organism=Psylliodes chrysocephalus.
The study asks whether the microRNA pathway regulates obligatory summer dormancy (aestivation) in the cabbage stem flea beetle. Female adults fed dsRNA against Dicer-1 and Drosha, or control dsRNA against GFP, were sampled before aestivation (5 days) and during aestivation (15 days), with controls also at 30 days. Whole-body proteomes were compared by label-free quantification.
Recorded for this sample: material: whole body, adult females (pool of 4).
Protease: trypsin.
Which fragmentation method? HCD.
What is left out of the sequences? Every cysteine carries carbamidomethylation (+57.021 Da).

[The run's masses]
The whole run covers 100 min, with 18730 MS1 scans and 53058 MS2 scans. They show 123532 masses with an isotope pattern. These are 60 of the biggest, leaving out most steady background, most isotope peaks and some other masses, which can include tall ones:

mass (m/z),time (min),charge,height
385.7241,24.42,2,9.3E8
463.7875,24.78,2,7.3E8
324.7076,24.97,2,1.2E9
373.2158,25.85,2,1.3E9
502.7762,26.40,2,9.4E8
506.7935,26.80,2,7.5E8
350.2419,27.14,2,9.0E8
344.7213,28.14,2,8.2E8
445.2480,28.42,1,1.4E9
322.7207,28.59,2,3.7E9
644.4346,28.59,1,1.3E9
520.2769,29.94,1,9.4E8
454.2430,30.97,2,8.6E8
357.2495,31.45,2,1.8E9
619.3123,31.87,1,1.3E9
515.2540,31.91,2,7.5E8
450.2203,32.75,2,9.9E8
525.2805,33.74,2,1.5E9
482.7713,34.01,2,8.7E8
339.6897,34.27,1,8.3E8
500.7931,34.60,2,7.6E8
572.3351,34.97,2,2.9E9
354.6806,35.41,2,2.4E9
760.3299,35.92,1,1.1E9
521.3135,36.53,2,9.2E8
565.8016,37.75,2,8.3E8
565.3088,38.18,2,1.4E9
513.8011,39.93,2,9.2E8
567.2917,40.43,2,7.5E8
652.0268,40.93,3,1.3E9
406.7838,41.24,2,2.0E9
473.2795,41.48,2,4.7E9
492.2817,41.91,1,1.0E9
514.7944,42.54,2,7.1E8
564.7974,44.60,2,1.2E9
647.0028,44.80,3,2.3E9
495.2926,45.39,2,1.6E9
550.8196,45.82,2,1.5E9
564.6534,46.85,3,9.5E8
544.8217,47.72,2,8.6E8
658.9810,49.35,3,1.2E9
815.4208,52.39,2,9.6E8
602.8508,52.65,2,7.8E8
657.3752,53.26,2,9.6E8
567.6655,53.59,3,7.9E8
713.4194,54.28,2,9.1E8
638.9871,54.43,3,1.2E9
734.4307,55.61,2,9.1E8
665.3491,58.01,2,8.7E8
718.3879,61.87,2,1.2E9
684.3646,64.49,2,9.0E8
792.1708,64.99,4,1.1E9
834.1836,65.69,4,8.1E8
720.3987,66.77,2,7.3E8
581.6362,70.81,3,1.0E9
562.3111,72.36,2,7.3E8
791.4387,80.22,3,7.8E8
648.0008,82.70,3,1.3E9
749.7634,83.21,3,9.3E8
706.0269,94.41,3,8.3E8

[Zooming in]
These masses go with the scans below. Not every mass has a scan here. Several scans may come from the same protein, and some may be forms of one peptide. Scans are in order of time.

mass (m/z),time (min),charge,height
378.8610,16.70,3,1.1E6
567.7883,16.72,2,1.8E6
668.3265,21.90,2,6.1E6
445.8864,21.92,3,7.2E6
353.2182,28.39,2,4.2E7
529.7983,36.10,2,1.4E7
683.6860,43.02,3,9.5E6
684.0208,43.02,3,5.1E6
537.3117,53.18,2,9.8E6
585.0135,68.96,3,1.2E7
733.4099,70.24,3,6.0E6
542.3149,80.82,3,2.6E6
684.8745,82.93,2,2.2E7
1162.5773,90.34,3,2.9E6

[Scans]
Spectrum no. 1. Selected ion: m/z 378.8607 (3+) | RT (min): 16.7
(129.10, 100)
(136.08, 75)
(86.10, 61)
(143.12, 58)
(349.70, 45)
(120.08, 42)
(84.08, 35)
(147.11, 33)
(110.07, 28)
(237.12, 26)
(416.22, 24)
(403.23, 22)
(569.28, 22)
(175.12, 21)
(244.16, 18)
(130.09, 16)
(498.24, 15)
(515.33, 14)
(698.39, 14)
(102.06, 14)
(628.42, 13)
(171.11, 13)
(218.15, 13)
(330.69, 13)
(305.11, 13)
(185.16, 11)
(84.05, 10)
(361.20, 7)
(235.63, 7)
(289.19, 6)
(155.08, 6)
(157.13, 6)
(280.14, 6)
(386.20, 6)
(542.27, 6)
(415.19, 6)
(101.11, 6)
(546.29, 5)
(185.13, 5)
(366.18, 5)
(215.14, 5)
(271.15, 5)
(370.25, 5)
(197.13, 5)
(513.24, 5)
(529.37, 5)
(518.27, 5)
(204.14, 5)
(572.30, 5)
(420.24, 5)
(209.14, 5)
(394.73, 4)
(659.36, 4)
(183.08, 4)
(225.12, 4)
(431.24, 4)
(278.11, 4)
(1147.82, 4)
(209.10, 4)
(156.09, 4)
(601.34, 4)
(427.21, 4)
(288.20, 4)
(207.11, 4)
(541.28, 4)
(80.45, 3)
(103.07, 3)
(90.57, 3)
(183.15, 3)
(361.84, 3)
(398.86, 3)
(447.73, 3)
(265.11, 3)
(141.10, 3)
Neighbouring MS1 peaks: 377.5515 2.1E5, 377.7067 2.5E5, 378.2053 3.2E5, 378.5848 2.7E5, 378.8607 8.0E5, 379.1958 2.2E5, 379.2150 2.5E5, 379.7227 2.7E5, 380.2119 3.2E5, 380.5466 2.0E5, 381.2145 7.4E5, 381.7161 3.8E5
Peak labels: y1 +K (147.11) | y2 +A (218.15) | y3 +A (289.19) | y4 +N (403.23) | b3 +AAH (280.14) | b4 +F (427.21) | b5 +A (498.24) | b6 +A (569.28) | y1-H2O (129.10) | y1-NH3 (130.09) | y4-NH3 (386.20) | b8-NH3^2 (415.19) | a6 (541.28) | imm. K-NH3 (84.08) | imm. K (101.11) | imm. H (110.07) | imm. F (120.08) | imm. Y (136.08)
Best match: AAHFAAYNAAK (prob. 99%)
From: Cuticle protein (PSYICH_LOCUS11460, A0A9P0D3J0)

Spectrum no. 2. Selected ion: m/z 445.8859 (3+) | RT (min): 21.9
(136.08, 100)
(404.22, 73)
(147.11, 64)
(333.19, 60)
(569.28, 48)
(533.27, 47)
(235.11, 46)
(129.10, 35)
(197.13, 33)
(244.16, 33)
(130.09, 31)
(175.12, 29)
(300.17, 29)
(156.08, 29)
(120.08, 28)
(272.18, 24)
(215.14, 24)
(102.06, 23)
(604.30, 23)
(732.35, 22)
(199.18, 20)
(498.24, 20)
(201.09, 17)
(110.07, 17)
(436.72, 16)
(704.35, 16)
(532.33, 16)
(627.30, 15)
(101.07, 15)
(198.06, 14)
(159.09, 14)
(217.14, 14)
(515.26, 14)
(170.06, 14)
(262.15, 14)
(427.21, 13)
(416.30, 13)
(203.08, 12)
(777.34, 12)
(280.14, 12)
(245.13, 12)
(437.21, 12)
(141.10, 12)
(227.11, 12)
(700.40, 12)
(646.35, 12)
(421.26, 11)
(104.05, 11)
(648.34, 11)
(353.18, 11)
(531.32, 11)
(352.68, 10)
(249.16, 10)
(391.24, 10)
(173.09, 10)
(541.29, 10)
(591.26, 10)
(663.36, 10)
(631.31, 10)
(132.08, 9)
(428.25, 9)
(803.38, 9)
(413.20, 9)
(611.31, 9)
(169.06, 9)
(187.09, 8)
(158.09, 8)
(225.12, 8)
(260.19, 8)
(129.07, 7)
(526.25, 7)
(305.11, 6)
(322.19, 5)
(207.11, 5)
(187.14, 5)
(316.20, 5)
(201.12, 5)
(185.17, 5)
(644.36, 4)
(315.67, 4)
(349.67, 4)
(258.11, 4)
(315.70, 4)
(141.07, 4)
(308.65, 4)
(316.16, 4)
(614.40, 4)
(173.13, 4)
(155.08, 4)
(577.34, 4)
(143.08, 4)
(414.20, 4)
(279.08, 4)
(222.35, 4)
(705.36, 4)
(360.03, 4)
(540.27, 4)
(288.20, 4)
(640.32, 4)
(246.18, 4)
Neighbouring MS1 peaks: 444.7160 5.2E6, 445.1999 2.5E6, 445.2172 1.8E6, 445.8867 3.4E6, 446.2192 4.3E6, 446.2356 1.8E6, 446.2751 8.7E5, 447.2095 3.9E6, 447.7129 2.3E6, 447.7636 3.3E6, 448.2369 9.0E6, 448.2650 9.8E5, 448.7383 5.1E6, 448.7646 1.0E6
Peak labels: y1 +R (175.12) | y2 +S (262.15) | y3 +A (333.19) | y4 +A (404.22) | y5 +E (533.27) | y6 +A (604.30) | b2 +AA (143.08) | b3 +H (280.14) | b4 +F (427.21) | b5 +A (498.24) | b6 +A (569.28) | b7 +Y (732.35) | b8 +A (803.38) | y1-NH3 (158.09) | y2-NH3 (245.13) | y3-NH3 (316.16) | y5-H2O (515.26) | a6 (541.29) | imm. E (102.06) | imm. H (110.07) | imm. F (120.08) | imm. Y (136.08)
Best match: AAHFAAYAEAASR (prob. 99%)
From: Cuticle protein (PSYICH_LOCUS11460, A0A9P0D3J0)

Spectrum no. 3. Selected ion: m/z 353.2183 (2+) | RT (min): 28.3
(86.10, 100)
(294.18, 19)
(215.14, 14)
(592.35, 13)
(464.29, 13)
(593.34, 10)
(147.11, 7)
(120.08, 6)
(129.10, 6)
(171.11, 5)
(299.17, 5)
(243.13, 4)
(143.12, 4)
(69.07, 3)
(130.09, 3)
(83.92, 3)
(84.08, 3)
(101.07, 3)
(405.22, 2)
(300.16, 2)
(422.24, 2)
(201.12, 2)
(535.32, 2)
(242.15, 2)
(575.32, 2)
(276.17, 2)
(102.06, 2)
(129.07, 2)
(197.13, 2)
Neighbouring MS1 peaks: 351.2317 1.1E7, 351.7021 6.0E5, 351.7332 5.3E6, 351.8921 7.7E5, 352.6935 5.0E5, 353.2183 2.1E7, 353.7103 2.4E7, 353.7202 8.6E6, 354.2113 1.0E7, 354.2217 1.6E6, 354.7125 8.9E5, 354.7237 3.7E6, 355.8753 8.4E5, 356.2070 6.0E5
Peak labels: y1 +K (147.11) | y2 +F (294.18) | y4 +AV (464.29) | b2 +AG (129.07) | b3 +L (242.15) | y1-H2O (129.10) | y1-NH3 (130.09) | y2-H2O (276.17) | a2 (101.07) | internal GL-CO (143.12) | internal GL (171.11) | imm. K-NH3 (84.08) | imm. L/I (86.10) | imm. F (120.08)
Best match: AGLAVFK (prob. 55%)
From: Tudor domain-containing protein (PSYICH_LOCUS9944, A0A9P0GGM2), if the peptide is right

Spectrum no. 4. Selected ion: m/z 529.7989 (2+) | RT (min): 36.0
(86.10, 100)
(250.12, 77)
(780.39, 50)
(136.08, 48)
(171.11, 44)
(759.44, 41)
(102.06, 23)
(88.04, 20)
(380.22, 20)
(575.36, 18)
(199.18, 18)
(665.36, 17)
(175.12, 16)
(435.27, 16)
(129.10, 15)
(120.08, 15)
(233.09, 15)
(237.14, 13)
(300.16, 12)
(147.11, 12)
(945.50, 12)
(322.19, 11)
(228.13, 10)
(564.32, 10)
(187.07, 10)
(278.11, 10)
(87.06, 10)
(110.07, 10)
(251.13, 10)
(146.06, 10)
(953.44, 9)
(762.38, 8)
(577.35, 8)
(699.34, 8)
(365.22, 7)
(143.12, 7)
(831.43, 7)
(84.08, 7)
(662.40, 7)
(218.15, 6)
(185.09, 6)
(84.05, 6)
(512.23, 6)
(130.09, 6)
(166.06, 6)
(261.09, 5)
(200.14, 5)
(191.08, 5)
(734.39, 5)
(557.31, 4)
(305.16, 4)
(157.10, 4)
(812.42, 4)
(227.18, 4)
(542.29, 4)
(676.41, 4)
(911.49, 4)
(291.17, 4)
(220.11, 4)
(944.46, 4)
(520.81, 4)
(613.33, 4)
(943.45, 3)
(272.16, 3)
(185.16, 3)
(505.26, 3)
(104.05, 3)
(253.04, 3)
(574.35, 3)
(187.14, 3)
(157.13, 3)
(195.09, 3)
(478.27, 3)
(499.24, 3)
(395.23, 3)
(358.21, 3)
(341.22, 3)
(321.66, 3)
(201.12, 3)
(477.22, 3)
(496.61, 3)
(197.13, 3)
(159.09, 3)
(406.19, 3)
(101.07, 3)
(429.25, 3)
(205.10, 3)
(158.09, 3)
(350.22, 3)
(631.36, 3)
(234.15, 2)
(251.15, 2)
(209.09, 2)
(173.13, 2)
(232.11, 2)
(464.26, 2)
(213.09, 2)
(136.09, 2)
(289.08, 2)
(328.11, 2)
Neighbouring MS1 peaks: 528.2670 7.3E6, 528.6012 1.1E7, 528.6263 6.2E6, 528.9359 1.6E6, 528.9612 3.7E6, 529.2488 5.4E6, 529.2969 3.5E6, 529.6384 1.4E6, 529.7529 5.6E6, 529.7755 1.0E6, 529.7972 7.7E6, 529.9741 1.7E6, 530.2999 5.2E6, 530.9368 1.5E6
Peak labels: y1 +K (147.11) | y2 +A (218.15) | y3 +F (365.22) | y5 +PL (575.36) | y7 +PS (759.44) | y7^2 (380.22) | y9 +GE (945.50) | b2 +LG (171.11) | b3 +E (300.16) | y1-H2O (129.10) | y1-NH3 (130.09) | y2-H2O (200.14) | y2-NH3 (201.12) | a2 (143.12) | a3 (272.16) | internal PLF (358.21) | internal PSPL (395.23) | internal PLFA (429.25) | internal PSPLF (542.29) | internal PSPLFA (613.33) | imm. E-H2O (84.05) | imm. K-NH3 (84.08) | imm. L/I (86.10) | imm. E (102.06) | imm. F (120.08)
Best match: LGEPSPLFAK (prob. 99%)
From: Methionine--tRNA ligase, cytoplasmic (PSYICH_LOCUS14712, A0A9P0D586)

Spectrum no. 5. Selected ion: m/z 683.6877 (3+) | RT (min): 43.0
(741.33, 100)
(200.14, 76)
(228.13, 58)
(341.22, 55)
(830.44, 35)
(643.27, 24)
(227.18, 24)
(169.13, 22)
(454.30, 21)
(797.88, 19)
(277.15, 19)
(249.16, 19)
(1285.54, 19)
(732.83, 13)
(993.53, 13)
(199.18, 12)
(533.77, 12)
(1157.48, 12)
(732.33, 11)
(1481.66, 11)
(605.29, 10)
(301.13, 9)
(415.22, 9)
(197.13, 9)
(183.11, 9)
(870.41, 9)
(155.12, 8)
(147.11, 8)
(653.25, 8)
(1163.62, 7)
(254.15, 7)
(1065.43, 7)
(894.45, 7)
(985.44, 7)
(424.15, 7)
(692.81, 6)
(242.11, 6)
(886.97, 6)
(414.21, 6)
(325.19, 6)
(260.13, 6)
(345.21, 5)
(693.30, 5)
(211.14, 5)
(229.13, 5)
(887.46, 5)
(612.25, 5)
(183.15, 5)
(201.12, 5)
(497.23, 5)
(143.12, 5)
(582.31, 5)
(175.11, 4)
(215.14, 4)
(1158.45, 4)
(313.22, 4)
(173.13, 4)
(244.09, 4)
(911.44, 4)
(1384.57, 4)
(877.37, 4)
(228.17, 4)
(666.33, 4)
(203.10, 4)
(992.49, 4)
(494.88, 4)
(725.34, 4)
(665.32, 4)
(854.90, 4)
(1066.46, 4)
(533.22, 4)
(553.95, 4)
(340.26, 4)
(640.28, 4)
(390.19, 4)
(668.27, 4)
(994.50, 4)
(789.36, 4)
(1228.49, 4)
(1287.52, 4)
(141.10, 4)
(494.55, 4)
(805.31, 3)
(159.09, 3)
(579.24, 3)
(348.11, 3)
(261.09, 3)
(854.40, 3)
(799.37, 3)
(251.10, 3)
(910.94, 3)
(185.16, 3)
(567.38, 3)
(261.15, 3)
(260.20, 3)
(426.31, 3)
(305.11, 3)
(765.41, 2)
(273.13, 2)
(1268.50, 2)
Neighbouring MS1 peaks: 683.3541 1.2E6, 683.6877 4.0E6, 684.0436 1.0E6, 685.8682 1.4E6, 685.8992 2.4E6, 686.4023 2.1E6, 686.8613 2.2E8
Peak labels: y1 +K (147.11) | y3 +NE (390.19) | y5 +SQ (605.29) | y8 +GAH (870.41) | y9 +D (985.44) | y11 +GD (1157.48) | y11^2 (579.24) | y13 +GA (1285.54) | y13^2 (643.27) | y14^2 +V (692.81) | y15 +P (1481.66) | y15^2 (741.33) | y16^2 +L (797.88) | b2 +NI (228.13) | b3 +I (341.22) | b4 +L (454.30) | b5 +L (567.38) | y13-NH3 (1268.50) | y15-H2O^2 (732.33) | y15-NH3^2 (732.83) | y16-NH3^2 (789.36) | a2 (200.14) | a3 (313.22) | a4 (426.31) | internal PV-CO (169.13) | internal PV (197.13) | internal II-CO (199.18) | internal II (227.18) | internal PVG (254.15) | internal PVGA (325.19) | internal PVGAGD (497.23)
Best match: NIILLPVGAGDDGAHSQNEK selected as M+1 (prob. 99%)
From: Peptidase M20 dimerisation domain-containing protein (PSYICH_LOCUS504, A0A9P0CKF8)

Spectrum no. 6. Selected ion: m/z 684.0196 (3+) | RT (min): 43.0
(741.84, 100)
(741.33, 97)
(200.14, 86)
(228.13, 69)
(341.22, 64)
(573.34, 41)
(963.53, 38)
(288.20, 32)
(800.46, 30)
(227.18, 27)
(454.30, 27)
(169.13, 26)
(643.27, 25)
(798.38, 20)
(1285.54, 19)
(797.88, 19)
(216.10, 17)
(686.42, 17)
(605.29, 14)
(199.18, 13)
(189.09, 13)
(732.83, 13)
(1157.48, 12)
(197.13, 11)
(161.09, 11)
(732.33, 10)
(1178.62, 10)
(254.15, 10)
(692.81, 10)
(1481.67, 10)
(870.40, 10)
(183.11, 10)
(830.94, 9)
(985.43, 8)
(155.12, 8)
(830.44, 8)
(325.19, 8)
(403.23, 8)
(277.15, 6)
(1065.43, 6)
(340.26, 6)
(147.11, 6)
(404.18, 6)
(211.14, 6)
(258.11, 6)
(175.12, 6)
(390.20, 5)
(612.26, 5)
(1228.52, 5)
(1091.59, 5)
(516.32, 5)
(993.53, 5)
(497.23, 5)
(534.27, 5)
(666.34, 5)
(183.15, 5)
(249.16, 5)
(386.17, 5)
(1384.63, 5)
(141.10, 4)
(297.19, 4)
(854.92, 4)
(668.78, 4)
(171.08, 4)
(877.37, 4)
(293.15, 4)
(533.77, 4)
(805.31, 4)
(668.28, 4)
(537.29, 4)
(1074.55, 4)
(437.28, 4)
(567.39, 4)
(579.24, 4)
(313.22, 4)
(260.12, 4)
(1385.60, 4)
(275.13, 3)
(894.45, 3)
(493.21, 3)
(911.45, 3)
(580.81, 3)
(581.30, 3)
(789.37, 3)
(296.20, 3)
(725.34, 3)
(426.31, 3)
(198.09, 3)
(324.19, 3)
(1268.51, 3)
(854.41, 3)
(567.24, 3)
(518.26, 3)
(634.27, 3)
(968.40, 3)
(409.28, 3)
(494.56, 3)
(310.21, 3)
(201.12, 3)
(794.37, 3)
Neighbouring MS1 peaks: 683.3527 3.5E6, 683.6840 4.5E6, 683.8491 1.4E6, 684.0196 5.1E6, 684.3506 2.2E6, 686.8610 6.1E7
Peak labels: y1 +K (147.11) | y3 +NE (390.20) | y4 +Q (518.26) | y5 +S (605.29) | y8 +GAH (870.40) | y9 +D (985.43) | y11 +GD (1157.48) | y11^2 (579.24) | y12 +A (1228.52) | y13 +G (1285.54) | y13^2 (643.27) | y14^2 +V (692.81) | y15 +P (1481.67) | y15^2 (741.33) | y16^2 +L (797.88) | y17^2 +L (854.41) | b2 +NI (228.13) | b3 +I (341.22) | b4 +L (454.30) | b5 +L (567.39) | y9-NH3 (968.40) | y13-NH3 (1268.51) | y13-H2O^2 (634.27) | y15-H2O^2 (732.33) | y15-NH3^2 (732.83) | y16-NH3^2 (789.37) | b3-NH3 (324.19) | b4-NH3 (437.28) | a2 (200.14) | a3 (313.22) | a4 (426.31) | internal PV-CO (169.13) | internal LP-CO (183.15) | internal PV (197.13) | internal SQ-H2O (198.09) | internal II-CO (199.18) | internal LP (211.14) | internal SQ (216.10) | internal II (227.18) | internal PVG (254.15) | internal LPV (310.21) | internal PVGA (325.19) | internal IIL (340.26) | internal PVGAGD (497.23) | y15^2 M+1 (741.84) | y16^2 M+1 (798.38)
Best match: NIILLPVGAGDDGAHSQNEK selected as M+2 (prob. 99%)
From: Peptidase M20 dimerisation domain-containing protein (PSYICH_LOCUS504, A0A9P0CKF8)

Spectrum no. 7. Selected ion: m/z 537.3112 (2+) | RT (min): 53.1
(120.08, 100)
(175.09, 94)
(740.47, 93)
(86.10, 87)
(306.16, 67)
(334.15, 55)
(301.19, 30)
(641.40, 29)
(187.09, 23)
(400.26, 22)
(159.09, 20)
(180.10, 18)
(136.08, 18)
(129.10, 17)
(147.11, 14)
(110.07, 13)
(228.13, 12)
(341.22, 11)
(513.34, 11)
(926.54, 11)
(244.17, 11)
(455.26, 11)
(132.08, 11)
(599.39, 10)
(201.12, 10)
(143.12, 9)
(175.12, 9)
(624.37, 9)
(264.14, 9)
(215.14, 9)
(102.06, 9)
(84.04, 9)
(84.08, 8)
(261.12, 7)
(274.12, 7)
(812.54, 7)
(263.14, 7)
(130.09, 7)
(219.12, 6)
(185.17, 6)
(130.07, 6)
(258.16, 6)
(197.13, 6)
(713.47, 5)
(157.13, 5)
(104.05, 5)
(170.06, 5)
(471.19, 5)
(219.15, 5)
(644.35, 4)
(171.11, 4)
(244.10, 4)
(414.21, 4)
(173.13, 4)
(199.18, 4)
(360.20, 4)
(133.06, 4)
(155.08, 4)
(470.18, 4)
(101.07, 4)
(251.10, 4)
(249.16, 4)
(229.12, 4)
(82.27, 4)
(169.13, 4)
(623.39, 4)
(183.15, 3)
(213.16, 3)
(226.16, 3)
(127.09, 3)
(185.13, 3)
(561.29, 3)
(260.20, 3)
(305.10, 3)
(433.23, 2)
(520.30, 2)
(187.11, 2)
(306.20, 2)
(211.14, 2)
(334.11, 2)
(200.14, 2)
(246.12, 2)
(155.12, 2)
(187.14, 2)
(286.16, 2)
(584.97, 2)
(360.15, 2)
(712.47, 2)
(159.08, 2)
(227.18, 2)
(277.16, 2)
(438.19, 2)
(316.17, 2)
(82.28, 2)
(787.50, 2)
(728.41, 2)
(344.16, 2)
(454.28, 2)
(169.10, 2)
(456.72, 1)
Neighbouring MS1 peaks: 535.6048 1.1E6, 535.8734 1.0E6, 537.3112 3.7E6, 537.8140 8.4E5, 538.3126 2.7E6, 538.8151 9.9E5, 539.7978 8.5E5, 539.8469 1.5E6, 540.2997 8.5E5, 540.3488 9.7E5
Peak labels: y1 +K (147.11) | y2 +P (244.17) | y3 +G (301.19) | y4 +V (400.26) | y5 +I (513.34) | y6 +Q (641.40) | y7 +V (740.47) | y8 +W (926.54) | b2 +FW (334.15) | b3 +V (433.23) | y1-H2O (129.10) | y1-NH3 (130.09) | y2-H2O (226.16) | y6-NH3 (624.37) | y8-NH3^2 (455.26) | a2 (306.16) | internal GP-CO (127.09) | internal GP (155.08) | internal IV-CO (185.17) | internal VQ-CO (200.14) | internal IV (213.16) | internal VQ (228.13) | internal WV-CO (258.16) | internal WV (286.16) | internal VQI (341.22) | internal WVQ (414.21) | imm. Q-NH3 (84.04) | imm. K-NH3 (84.08) | imm. L/I (86.10) | imm. Q (101.07) | imm. F (120.08) | imm. W (159.09)
Best match: FWVQIVGPK (prob. 99%)
From: Tudor domain-containing protein (PSYICH_LOCUS9944, A0A9P0GGM2)

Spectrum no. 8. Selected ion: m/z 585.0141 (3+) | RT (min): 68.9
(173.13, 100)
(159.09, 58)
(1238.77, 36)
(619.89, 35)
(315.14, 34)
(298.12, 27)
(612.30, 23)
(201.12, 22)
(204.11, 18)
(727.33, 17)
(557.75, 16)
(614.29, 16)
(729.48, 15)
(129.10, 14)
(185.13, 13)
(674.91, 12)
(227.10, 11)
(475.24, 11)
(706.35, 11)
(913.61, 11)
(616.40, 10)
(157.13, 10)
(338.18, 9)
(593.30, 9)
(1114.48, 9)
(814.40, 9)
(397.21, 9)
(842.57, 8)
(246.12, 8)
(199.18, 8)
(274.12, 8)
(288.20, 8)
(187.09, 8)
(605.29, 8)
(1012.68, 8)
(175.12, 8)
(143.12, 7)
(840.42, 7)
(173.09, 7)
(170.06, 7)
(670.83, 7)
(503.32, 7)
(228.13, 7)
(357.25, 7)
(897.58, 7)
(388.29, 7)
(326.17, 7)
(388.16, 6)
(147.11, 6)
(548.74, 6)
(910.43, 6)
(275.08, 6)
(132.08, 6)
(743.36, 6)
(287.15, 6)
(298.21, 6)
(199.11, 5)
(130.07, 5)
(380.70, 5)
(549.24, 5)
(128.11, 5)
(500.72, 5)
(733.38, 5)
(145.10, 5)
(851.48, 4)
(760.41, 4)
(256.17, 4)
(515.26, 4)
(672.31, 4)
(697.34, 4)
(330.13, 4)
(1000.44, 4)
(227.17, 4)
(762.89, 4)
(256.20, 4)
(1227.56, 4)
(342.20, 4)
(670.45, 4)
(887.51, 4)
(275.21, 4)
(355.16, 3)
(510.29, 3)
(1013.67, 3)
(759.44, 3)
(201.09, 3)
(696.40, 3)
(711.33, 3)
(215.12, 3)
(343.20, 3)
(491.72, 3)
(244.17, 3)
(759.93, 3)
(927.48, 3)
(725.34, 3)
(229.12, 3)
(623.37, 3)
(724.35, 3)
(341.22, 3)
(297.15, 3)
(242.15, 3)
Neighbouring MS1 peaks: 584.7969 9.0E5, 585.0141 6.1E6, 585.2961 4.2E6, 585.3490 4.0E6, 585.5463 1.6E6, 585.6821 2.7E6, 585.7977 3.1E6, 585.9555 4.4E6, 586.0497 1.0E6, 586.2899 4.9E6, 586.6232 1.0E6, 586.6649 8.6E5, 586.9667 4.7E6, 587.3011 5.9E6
Peak labels: y1 +K (147.11) | y2 +K (275.21) | y3 +L (388.29) | y4 +D (503.32) | y5 +L (616.40) | y6 +L (729.48) | y7 +I (842.57) | y8 +A (913.61) | y9 +V (1012.68) | y11 +PE (1238.77) | y11^2 (619.89) | b2 +TV (201.12) | b4 +WQ (515.26) | b7 +PEV (840.42) | y1-H2O (129.10) | y12-H2O^2 (674.91) | a2 (173.13) | internal AIL (298.21) | internal PEV (326.17) | internal LLD (342.20) | internal QPE (355.16) | internal PEVA (397.21) | internal PEVAI (510.29) | internal PEVAIL (623.37) | imm. W (159.09)
Best match: TVWQPEVAILLDLKK (prob. 99%)
From: Methionine--tRNA ligase, cytoplasmic (PSYICH_LOCUS14712, A0A9P0D586)
Probable second peptide in the scan: SWNLSILPLK (2+, m/z 585.85): b2 (274.12) | y3 (357.25) | b3 (388.16) | y6 (670.45) | y8 (897.58)

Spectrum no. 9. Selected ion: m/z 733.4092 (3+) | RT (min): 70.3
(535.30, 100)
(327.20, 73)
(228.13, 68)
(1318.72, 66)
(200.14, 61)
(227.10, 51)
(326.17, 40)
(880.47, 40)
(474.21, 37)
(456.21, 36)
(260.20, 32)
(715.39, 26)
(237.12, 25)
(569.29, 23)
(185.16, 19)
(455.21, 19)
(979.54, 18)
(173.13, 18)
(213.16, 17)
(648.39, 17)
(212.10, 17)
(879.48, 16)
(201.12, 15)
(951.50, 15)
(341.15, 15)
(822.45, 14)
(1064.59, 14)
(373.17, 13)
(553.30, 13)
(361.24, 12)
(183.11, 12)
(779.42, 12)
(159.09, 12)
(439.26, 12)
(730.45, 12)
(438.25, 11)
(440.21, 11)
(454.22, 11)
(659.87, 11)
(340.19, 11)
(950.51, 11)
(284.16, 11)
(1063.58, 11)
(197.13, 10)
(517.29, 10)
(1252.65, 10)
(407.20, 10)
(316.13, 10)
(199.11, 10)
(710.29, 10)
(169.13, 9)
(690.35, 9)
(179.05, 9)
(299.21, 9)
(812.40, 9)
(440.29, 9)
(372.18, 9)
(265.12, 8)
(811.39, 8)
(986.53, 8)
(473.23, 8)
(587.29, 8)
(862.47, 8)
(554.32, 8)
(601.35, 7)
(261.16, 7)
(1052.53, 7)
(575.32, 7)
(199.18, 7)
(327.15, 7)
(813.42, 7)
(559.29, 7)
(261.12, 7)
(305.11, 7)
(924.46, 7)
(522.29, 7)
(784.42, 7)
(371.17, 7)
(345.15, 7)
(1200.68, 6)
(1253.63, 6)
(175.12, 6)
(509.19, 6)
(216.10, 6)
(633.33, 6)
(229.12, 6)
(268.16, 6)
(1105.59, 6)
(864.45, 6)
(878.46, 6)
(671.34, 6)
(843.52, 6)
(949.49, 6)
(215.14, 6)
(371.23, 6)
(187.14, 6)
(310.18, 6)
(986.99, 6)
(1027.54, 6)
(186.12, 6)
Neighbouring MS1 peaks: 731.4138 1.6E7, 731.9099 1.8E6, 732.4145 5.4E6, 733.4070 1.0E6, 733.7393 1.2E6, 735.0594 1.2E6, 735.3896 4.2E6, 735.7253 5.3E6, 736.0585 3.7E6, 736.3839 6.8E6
Peak labels: y4 (438.25) | y5 +P (535.30) | y6 +L (648.39) | y7 +M (779.42) | y8 +T (880.47) | y9 +V (979.54) | y12 +PEI (1318.72) | y12^2 (659.87) | y15^2 +PEV (822.45) | b2 +NL (228.13) | b3 +V (327.20) | b4 +L (440.29) | b5 +N (554.32) | b10 (1105.59) | b3-NH3 (310.18) | b8-NH3 (862.47) | a2 (200.14) | a3 (299.21) | internal PEV (326.17) | internal PEI (340.19) | internal NPE (341.15) | internal VPEI (439.26) | internal NPEV (440.21) | internal EVPE (455.21) | internal PEIVTM (671.34)
Best match: NLVLNPEVPEIVTMLPPGHK selected as M+1 (prob. 99%)
From: Methionine--tRNA ligase, cytoplasmic (PSYICH_LOCUS14712, A0A9P0D586)

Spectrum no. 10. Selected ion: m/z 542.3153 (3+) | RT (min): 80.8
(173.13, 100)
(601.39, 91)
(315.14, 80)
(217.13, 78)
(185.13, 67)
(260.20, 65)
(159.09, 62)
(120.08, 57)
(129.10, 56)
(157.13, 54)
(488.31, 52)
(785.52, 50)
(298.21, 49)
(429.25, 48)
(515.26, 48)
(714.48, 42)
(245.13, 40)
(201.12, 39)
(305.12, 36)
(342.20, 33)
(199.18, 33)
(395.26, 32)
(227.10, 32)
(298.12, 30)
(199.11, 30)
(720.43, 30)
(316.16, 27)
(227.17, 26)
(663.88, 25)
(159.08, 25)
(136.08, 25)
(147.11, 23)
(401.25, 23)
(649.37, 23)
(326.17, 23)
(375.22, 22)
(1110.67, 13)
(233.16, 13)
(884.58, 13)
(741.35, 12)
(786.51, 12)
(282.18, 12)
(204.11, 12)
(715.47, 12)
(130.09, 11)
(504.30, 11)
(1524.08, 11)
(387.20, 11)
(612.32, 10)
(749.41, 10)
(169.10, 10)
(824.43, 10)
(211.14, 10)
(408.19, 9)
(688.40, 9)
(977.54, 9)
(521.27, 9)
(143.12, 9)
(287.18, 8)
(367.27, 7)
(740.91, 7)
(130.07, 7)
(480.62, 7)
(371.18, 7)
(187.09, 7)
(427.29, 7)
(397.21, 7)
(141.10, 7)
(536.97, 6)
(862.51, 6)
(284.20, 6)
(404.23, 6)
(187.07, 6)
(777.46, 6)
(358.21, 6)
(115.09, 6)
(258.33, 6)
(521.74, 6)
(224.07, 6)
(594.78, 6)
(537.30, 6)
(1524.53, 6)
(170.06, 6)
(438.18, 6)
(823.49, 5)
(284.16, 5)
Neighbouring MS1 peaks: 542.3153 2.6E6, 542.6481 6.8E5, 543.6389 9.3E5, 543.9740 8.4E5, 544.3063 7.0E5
Compared with scan 8, this peptide measures about 128.10 Da lighter. Recurring here: scan 8's b2, b4 and y1. Moved by the same mass: scan 8's y3 to 260.20 (y2 here), y4 to 375.22 (y3 here), y5 to 488.31 (y4 here), y6 to 601.39 (y5 here), y7 to 714.48 (y6 here).
Peak labels: y1 +K (147.11) | y2 +L (260.20) | y3 +D (375.22) | y4 +L (488.31) | y5 +L (601.39) | y6 +I (714.48) | y7 +A (785.52) | y8 +V (884.58) | y10 +PE (1110.67) | b2 +TV (201.12) | b3 +W (387.20) | b4 +Q (515.26) | b5 +P (612.32) | b6 +E (741.35) | y1-H2O (129.10) | y1-NH3 (130.09) | a2 (173.13) | internal VAI (284.20) | internal AIL (298.21) | internal PEV (326.17) | internal LLD (342.20) | imm. W (159.09)
Best match: TVWQPEVAILLDLK (prob. 99%)
From: Methionine--tRNA ligase, cytoplasmic (PSYICH_LOCUS14712, A0A9P0D586)

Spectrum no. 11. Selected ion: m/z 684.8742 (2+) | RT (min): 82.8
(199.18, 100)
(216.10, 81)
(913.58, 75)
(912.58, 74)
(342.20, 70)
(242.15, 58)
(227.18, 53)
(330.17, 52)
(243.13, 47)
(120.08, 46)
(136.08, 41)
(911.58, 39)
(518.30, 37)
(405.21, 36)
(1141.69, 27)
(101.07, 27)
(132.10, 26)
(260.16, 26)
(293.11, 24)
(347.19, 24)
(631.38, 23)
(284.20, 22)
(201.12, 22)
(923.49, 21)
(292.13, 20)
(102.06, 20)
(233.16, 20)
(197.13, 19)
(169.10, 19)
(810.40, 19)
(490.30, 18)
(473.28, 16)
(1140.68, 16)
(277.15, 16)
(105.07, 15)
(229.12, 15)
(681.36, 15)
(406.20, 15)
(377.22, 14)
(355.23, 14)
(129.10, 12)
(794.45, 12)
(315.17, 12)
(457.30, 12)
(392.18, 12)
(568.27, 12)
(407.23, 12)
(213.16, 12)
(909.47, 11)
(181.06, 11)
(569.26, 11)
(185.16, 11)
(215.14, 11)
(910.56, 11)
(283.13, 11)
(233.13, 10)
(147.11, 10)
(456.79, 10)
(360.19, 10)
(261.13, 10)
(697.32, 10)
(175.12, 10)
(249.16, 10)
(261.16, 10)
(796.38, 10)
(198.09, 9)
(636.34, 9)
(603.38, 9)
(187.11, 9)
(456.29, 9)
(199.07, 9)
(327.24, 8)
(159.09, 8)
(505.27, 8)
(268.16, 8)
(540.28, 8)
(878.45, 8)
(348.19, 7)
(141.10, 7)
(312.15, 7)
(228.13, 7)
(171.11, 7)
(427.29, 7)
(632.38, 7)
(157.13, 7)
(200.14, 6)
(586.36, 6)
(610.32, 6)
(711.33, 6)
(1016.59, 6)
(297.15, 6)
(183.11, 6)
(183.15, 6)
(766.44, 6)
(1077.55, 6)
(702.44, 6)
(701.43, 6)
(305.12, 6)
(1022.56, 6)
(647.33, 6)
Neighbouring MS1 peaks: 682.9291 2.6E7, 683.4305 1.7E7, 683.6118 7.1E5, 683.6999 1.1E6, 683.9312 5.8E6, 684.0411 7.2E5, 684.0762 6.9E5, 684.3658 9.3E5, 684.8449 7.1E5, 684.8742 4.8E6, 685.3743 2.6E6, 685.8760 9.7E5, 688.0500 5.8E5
Peak labels: y1 +L (132.10) | y2 +Q (260.16) | y3 +S (347.19) | b2 +LL (227.18) | b3 +G (284.20) | b4 +A (355.23) | b5 +Y (518.30) | b6 +L (631.38) | b7 +Y (794.45) | b8 +E (923.49) | b9 +V (1022.56) | y2-H2O (242.15) | y2-NH3 (243.13) | y3-NH3 (330.17) | a2 (199.18) | a4 (327.24) | a5 (490.30) | a6 (603.38) | internal GAY (292.13) | internal VSQ-H2O (297.15) | internal VSQ (315.17) | internal AYL (348.19) | internal YEV (392.18) | internal LGAY (405.21) | internal LYE (406.20) | internal LYEV (505.27) | imm. Q (101.07) | imm. E (102.06) | imm. Y (136.08)
Best match: LLGAYLYEVSQL (prob. 99%)
From: Peptidase M20 dimerisation domain-containing protein (PSYICH_LOCUS504, A0A9P0CKF8)

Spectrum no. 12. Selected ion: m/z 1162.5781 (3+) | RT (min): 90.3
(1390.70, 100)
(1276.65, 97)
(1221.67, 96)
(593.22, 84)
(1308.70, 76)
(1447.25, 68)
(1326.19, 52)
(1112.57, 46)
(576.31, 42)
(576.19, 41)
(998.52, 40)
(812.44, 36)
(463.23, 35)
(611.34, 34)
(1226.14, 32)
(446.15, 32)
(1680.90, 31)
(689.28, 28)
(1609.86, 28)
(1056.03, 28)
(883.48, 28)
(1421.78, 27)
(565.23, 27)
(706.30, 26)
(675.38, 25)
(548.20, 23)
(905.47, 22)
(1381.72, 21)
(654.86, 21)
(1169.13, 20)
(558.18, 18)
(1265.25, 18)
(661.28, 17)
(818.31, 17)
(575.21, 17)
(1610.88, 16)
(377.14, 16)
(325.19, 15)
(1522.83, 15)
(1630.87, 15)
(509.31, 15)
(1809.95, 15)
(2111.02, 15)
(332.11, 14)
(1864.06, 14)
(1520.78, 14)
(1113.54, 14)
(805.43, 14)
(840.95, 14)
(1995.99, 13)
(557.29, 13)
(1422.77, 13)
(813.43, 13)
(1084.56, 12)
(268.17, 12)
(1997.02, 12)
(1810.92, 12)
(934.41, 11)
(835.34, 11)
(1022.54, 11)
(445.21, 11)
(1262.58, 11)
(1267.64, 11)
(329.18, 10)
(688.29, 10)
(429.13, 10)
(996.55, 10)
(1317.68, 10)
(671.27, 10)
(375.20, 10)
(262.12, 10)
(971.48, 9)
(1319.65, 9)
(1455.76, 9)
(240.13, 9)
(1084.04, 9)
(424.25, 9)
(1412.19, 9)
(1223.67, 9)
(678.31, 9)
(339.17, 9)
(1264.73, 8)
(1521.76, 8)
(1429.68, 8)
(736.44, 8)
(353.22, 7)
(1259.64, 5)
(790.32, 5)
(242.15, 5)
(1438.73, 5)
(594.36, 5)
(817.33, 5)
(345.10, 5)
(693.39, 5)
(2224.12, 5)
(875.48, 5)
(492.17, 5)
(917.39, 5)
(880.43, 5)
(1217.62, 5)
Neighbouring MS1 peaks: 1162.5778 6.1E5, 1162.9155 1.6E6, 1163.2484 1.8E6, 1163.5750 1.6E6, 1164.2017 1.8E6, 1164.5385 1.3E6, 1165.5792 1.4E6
Peak labels: y5 (463.23) | y6 +L (576.31) | y7 +V (675.38) | y8 +H (812.44) | y9 +A (883.48) | y10 +L (996.55) | y12 +PQ (1221.67) | y12^2 (611.34) | y13 +S (1308.70) | y13^2 (654.86) | y14 +L (1421.78) | y15 +T (1522.83) | y16 +S (1609.86) | y16^2 (805.43) | y17 +A (1680.90) | y17^2 (840.95) | y18 +E (1809.95) | y18^2 (905.47) | y19 +W (1995.99) | y19^2 (998.52) | y20 +D (2111.02) | y20^2 (1056.03) | y21 +L (2224.12) | y21^2 (1112.57) | y22^2 +L (1169.13) | y23^2 +N (1226.14) | y24^2 +T (1276.65) | y25^2 +V (1326.19) | y26^2 +E (1390.70) | y27^2 +I (1447.25) | y28^2 +F (1520.78) | b3 +TDD (332.11) | b4 +N (446.15) | b5 +F (593.22) | b6 +I (706.30) | b7 +E (835.34) | b8 +V (934.41) | b11 +TNL (1262.58) | y5-H2O (445.21) | y7-H2O^2 (329.18) | y23-NH3^2 (1217.62) | y24-H2O^2 (1267.64) | y25-NH3^2 (1317.68) | y26-H2O^2 (1381.72) | y27-NH3^2 (1438.73) | b4-NH3 (429.13) | b5-H2O (575.21) | b5-NH3 (576.19) | b6-H2O (688.29) | b6-NH3 (689.28) | b7-H2O (817.33) | b7-NH3 (818.31) | b8-NH3 (917.39) | a5 (565.23) | a6 (678.31) | internal QL (242.15) | internal NF (262.12) | internal DDN (345.10) | internal NFI (375.20) | internal DNF (377.14) | internal DDNF (492.17)
Best match: TDDNFIEVTNLLDWEASTLSPQLAHVLGGSSR (prob. 99%)
From: Methionine--tRNA ligase, cytoplasmic (PSYICH_LOCUS14712, A0A9P0D586)

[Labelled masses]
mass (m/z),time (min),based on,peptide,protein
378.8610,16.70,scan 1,AAHFAAYNAAK,Cuticle protein (A0A9P0D3J0)
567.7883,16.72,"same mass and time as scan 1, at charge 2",AAHFAAYNAAK,Cuticle protein (A0A9P0D3J0)
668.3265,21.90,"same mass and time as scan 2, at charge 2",AAHFAAYAEAASR,Cuticle protein (A0A9P0D3J0)
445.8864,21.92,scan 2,AAHFAAYAEAASR,Cuticle protein (A0A9P0D3J0)
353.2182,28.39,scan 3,AGLAVFK (uncertain),"Tudor domain-containing protein (A0A9P0GGM2), if the peptide is right"
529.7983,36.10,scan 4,LGEPSPLFAK,"Methionine--tRNA ligase, cytoplasmic (A0A9P0D586)"
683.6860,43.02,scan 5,NIILLPVGAGDDGAHSQNEK selected as M+1,Peptidase M20 dimerisation domain-containing protein (A0A9P0CKF8)
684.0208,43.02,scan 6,NIILLPVGAGDDGAHSQNEK selected as M+2,Peptidase M20 dimerisation domain-containing protein (A0A9P0CKF8)
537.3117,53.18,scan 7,FWVQIVGPK,Tudor domain-containing protein (A0A9P0GGM2)
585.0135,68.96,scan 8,TVWQPEVAILLDLKK,"Methionine--tRNA ligase, cytoplasmic (A0A9P0D586)"
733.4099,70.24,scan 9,NLVLNPEVPEIVTMLPPGHK selected as M+1,"Methionine--tRNA ligase, cytoplasmic (A0A9P0D586)"
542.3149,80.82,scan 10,TVWQPEVAILLDLK,"Methionine--tRNA ligase, cytoplasmic (A0A9P0D586)"
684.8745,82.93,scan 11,LLGAYLYEVSQL,Peptidase M20 dimerisation domain-containing protein (A0A9P0CKF8)
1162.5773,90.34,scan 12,TDDNFIEVTNLLDWEASTLSPQLAHVLGGSSR,"Methionine--tRNA ligase, cytoplasmic (A0A9P0D586)"

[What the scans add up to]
- Scans 1 and 2: 2 peptides of Cuticle protein (PSYICH_LOCUS11460, A0A9P0D3J0). These scans cover residues 129-141 and 271-281 of its 290 residues.
- Scans 4, 8, 9, 10 and 12: 5 peptides of Methionine--tRNA ligase, cytoplasmic (PSYICH_LOCUS14712, A0A9P0D586). These scans cover residues 69-100, 772-801 and 857-871 of its 957 residues.
- Scans 5, 6 and 11: 2 peptides of Peptidase M20 dimerisation domain-containing protein (PSYICH_LOCUS504, A0A9P0CKF8). These scans cover residues 435-454 and 466-477 of its 477 residues.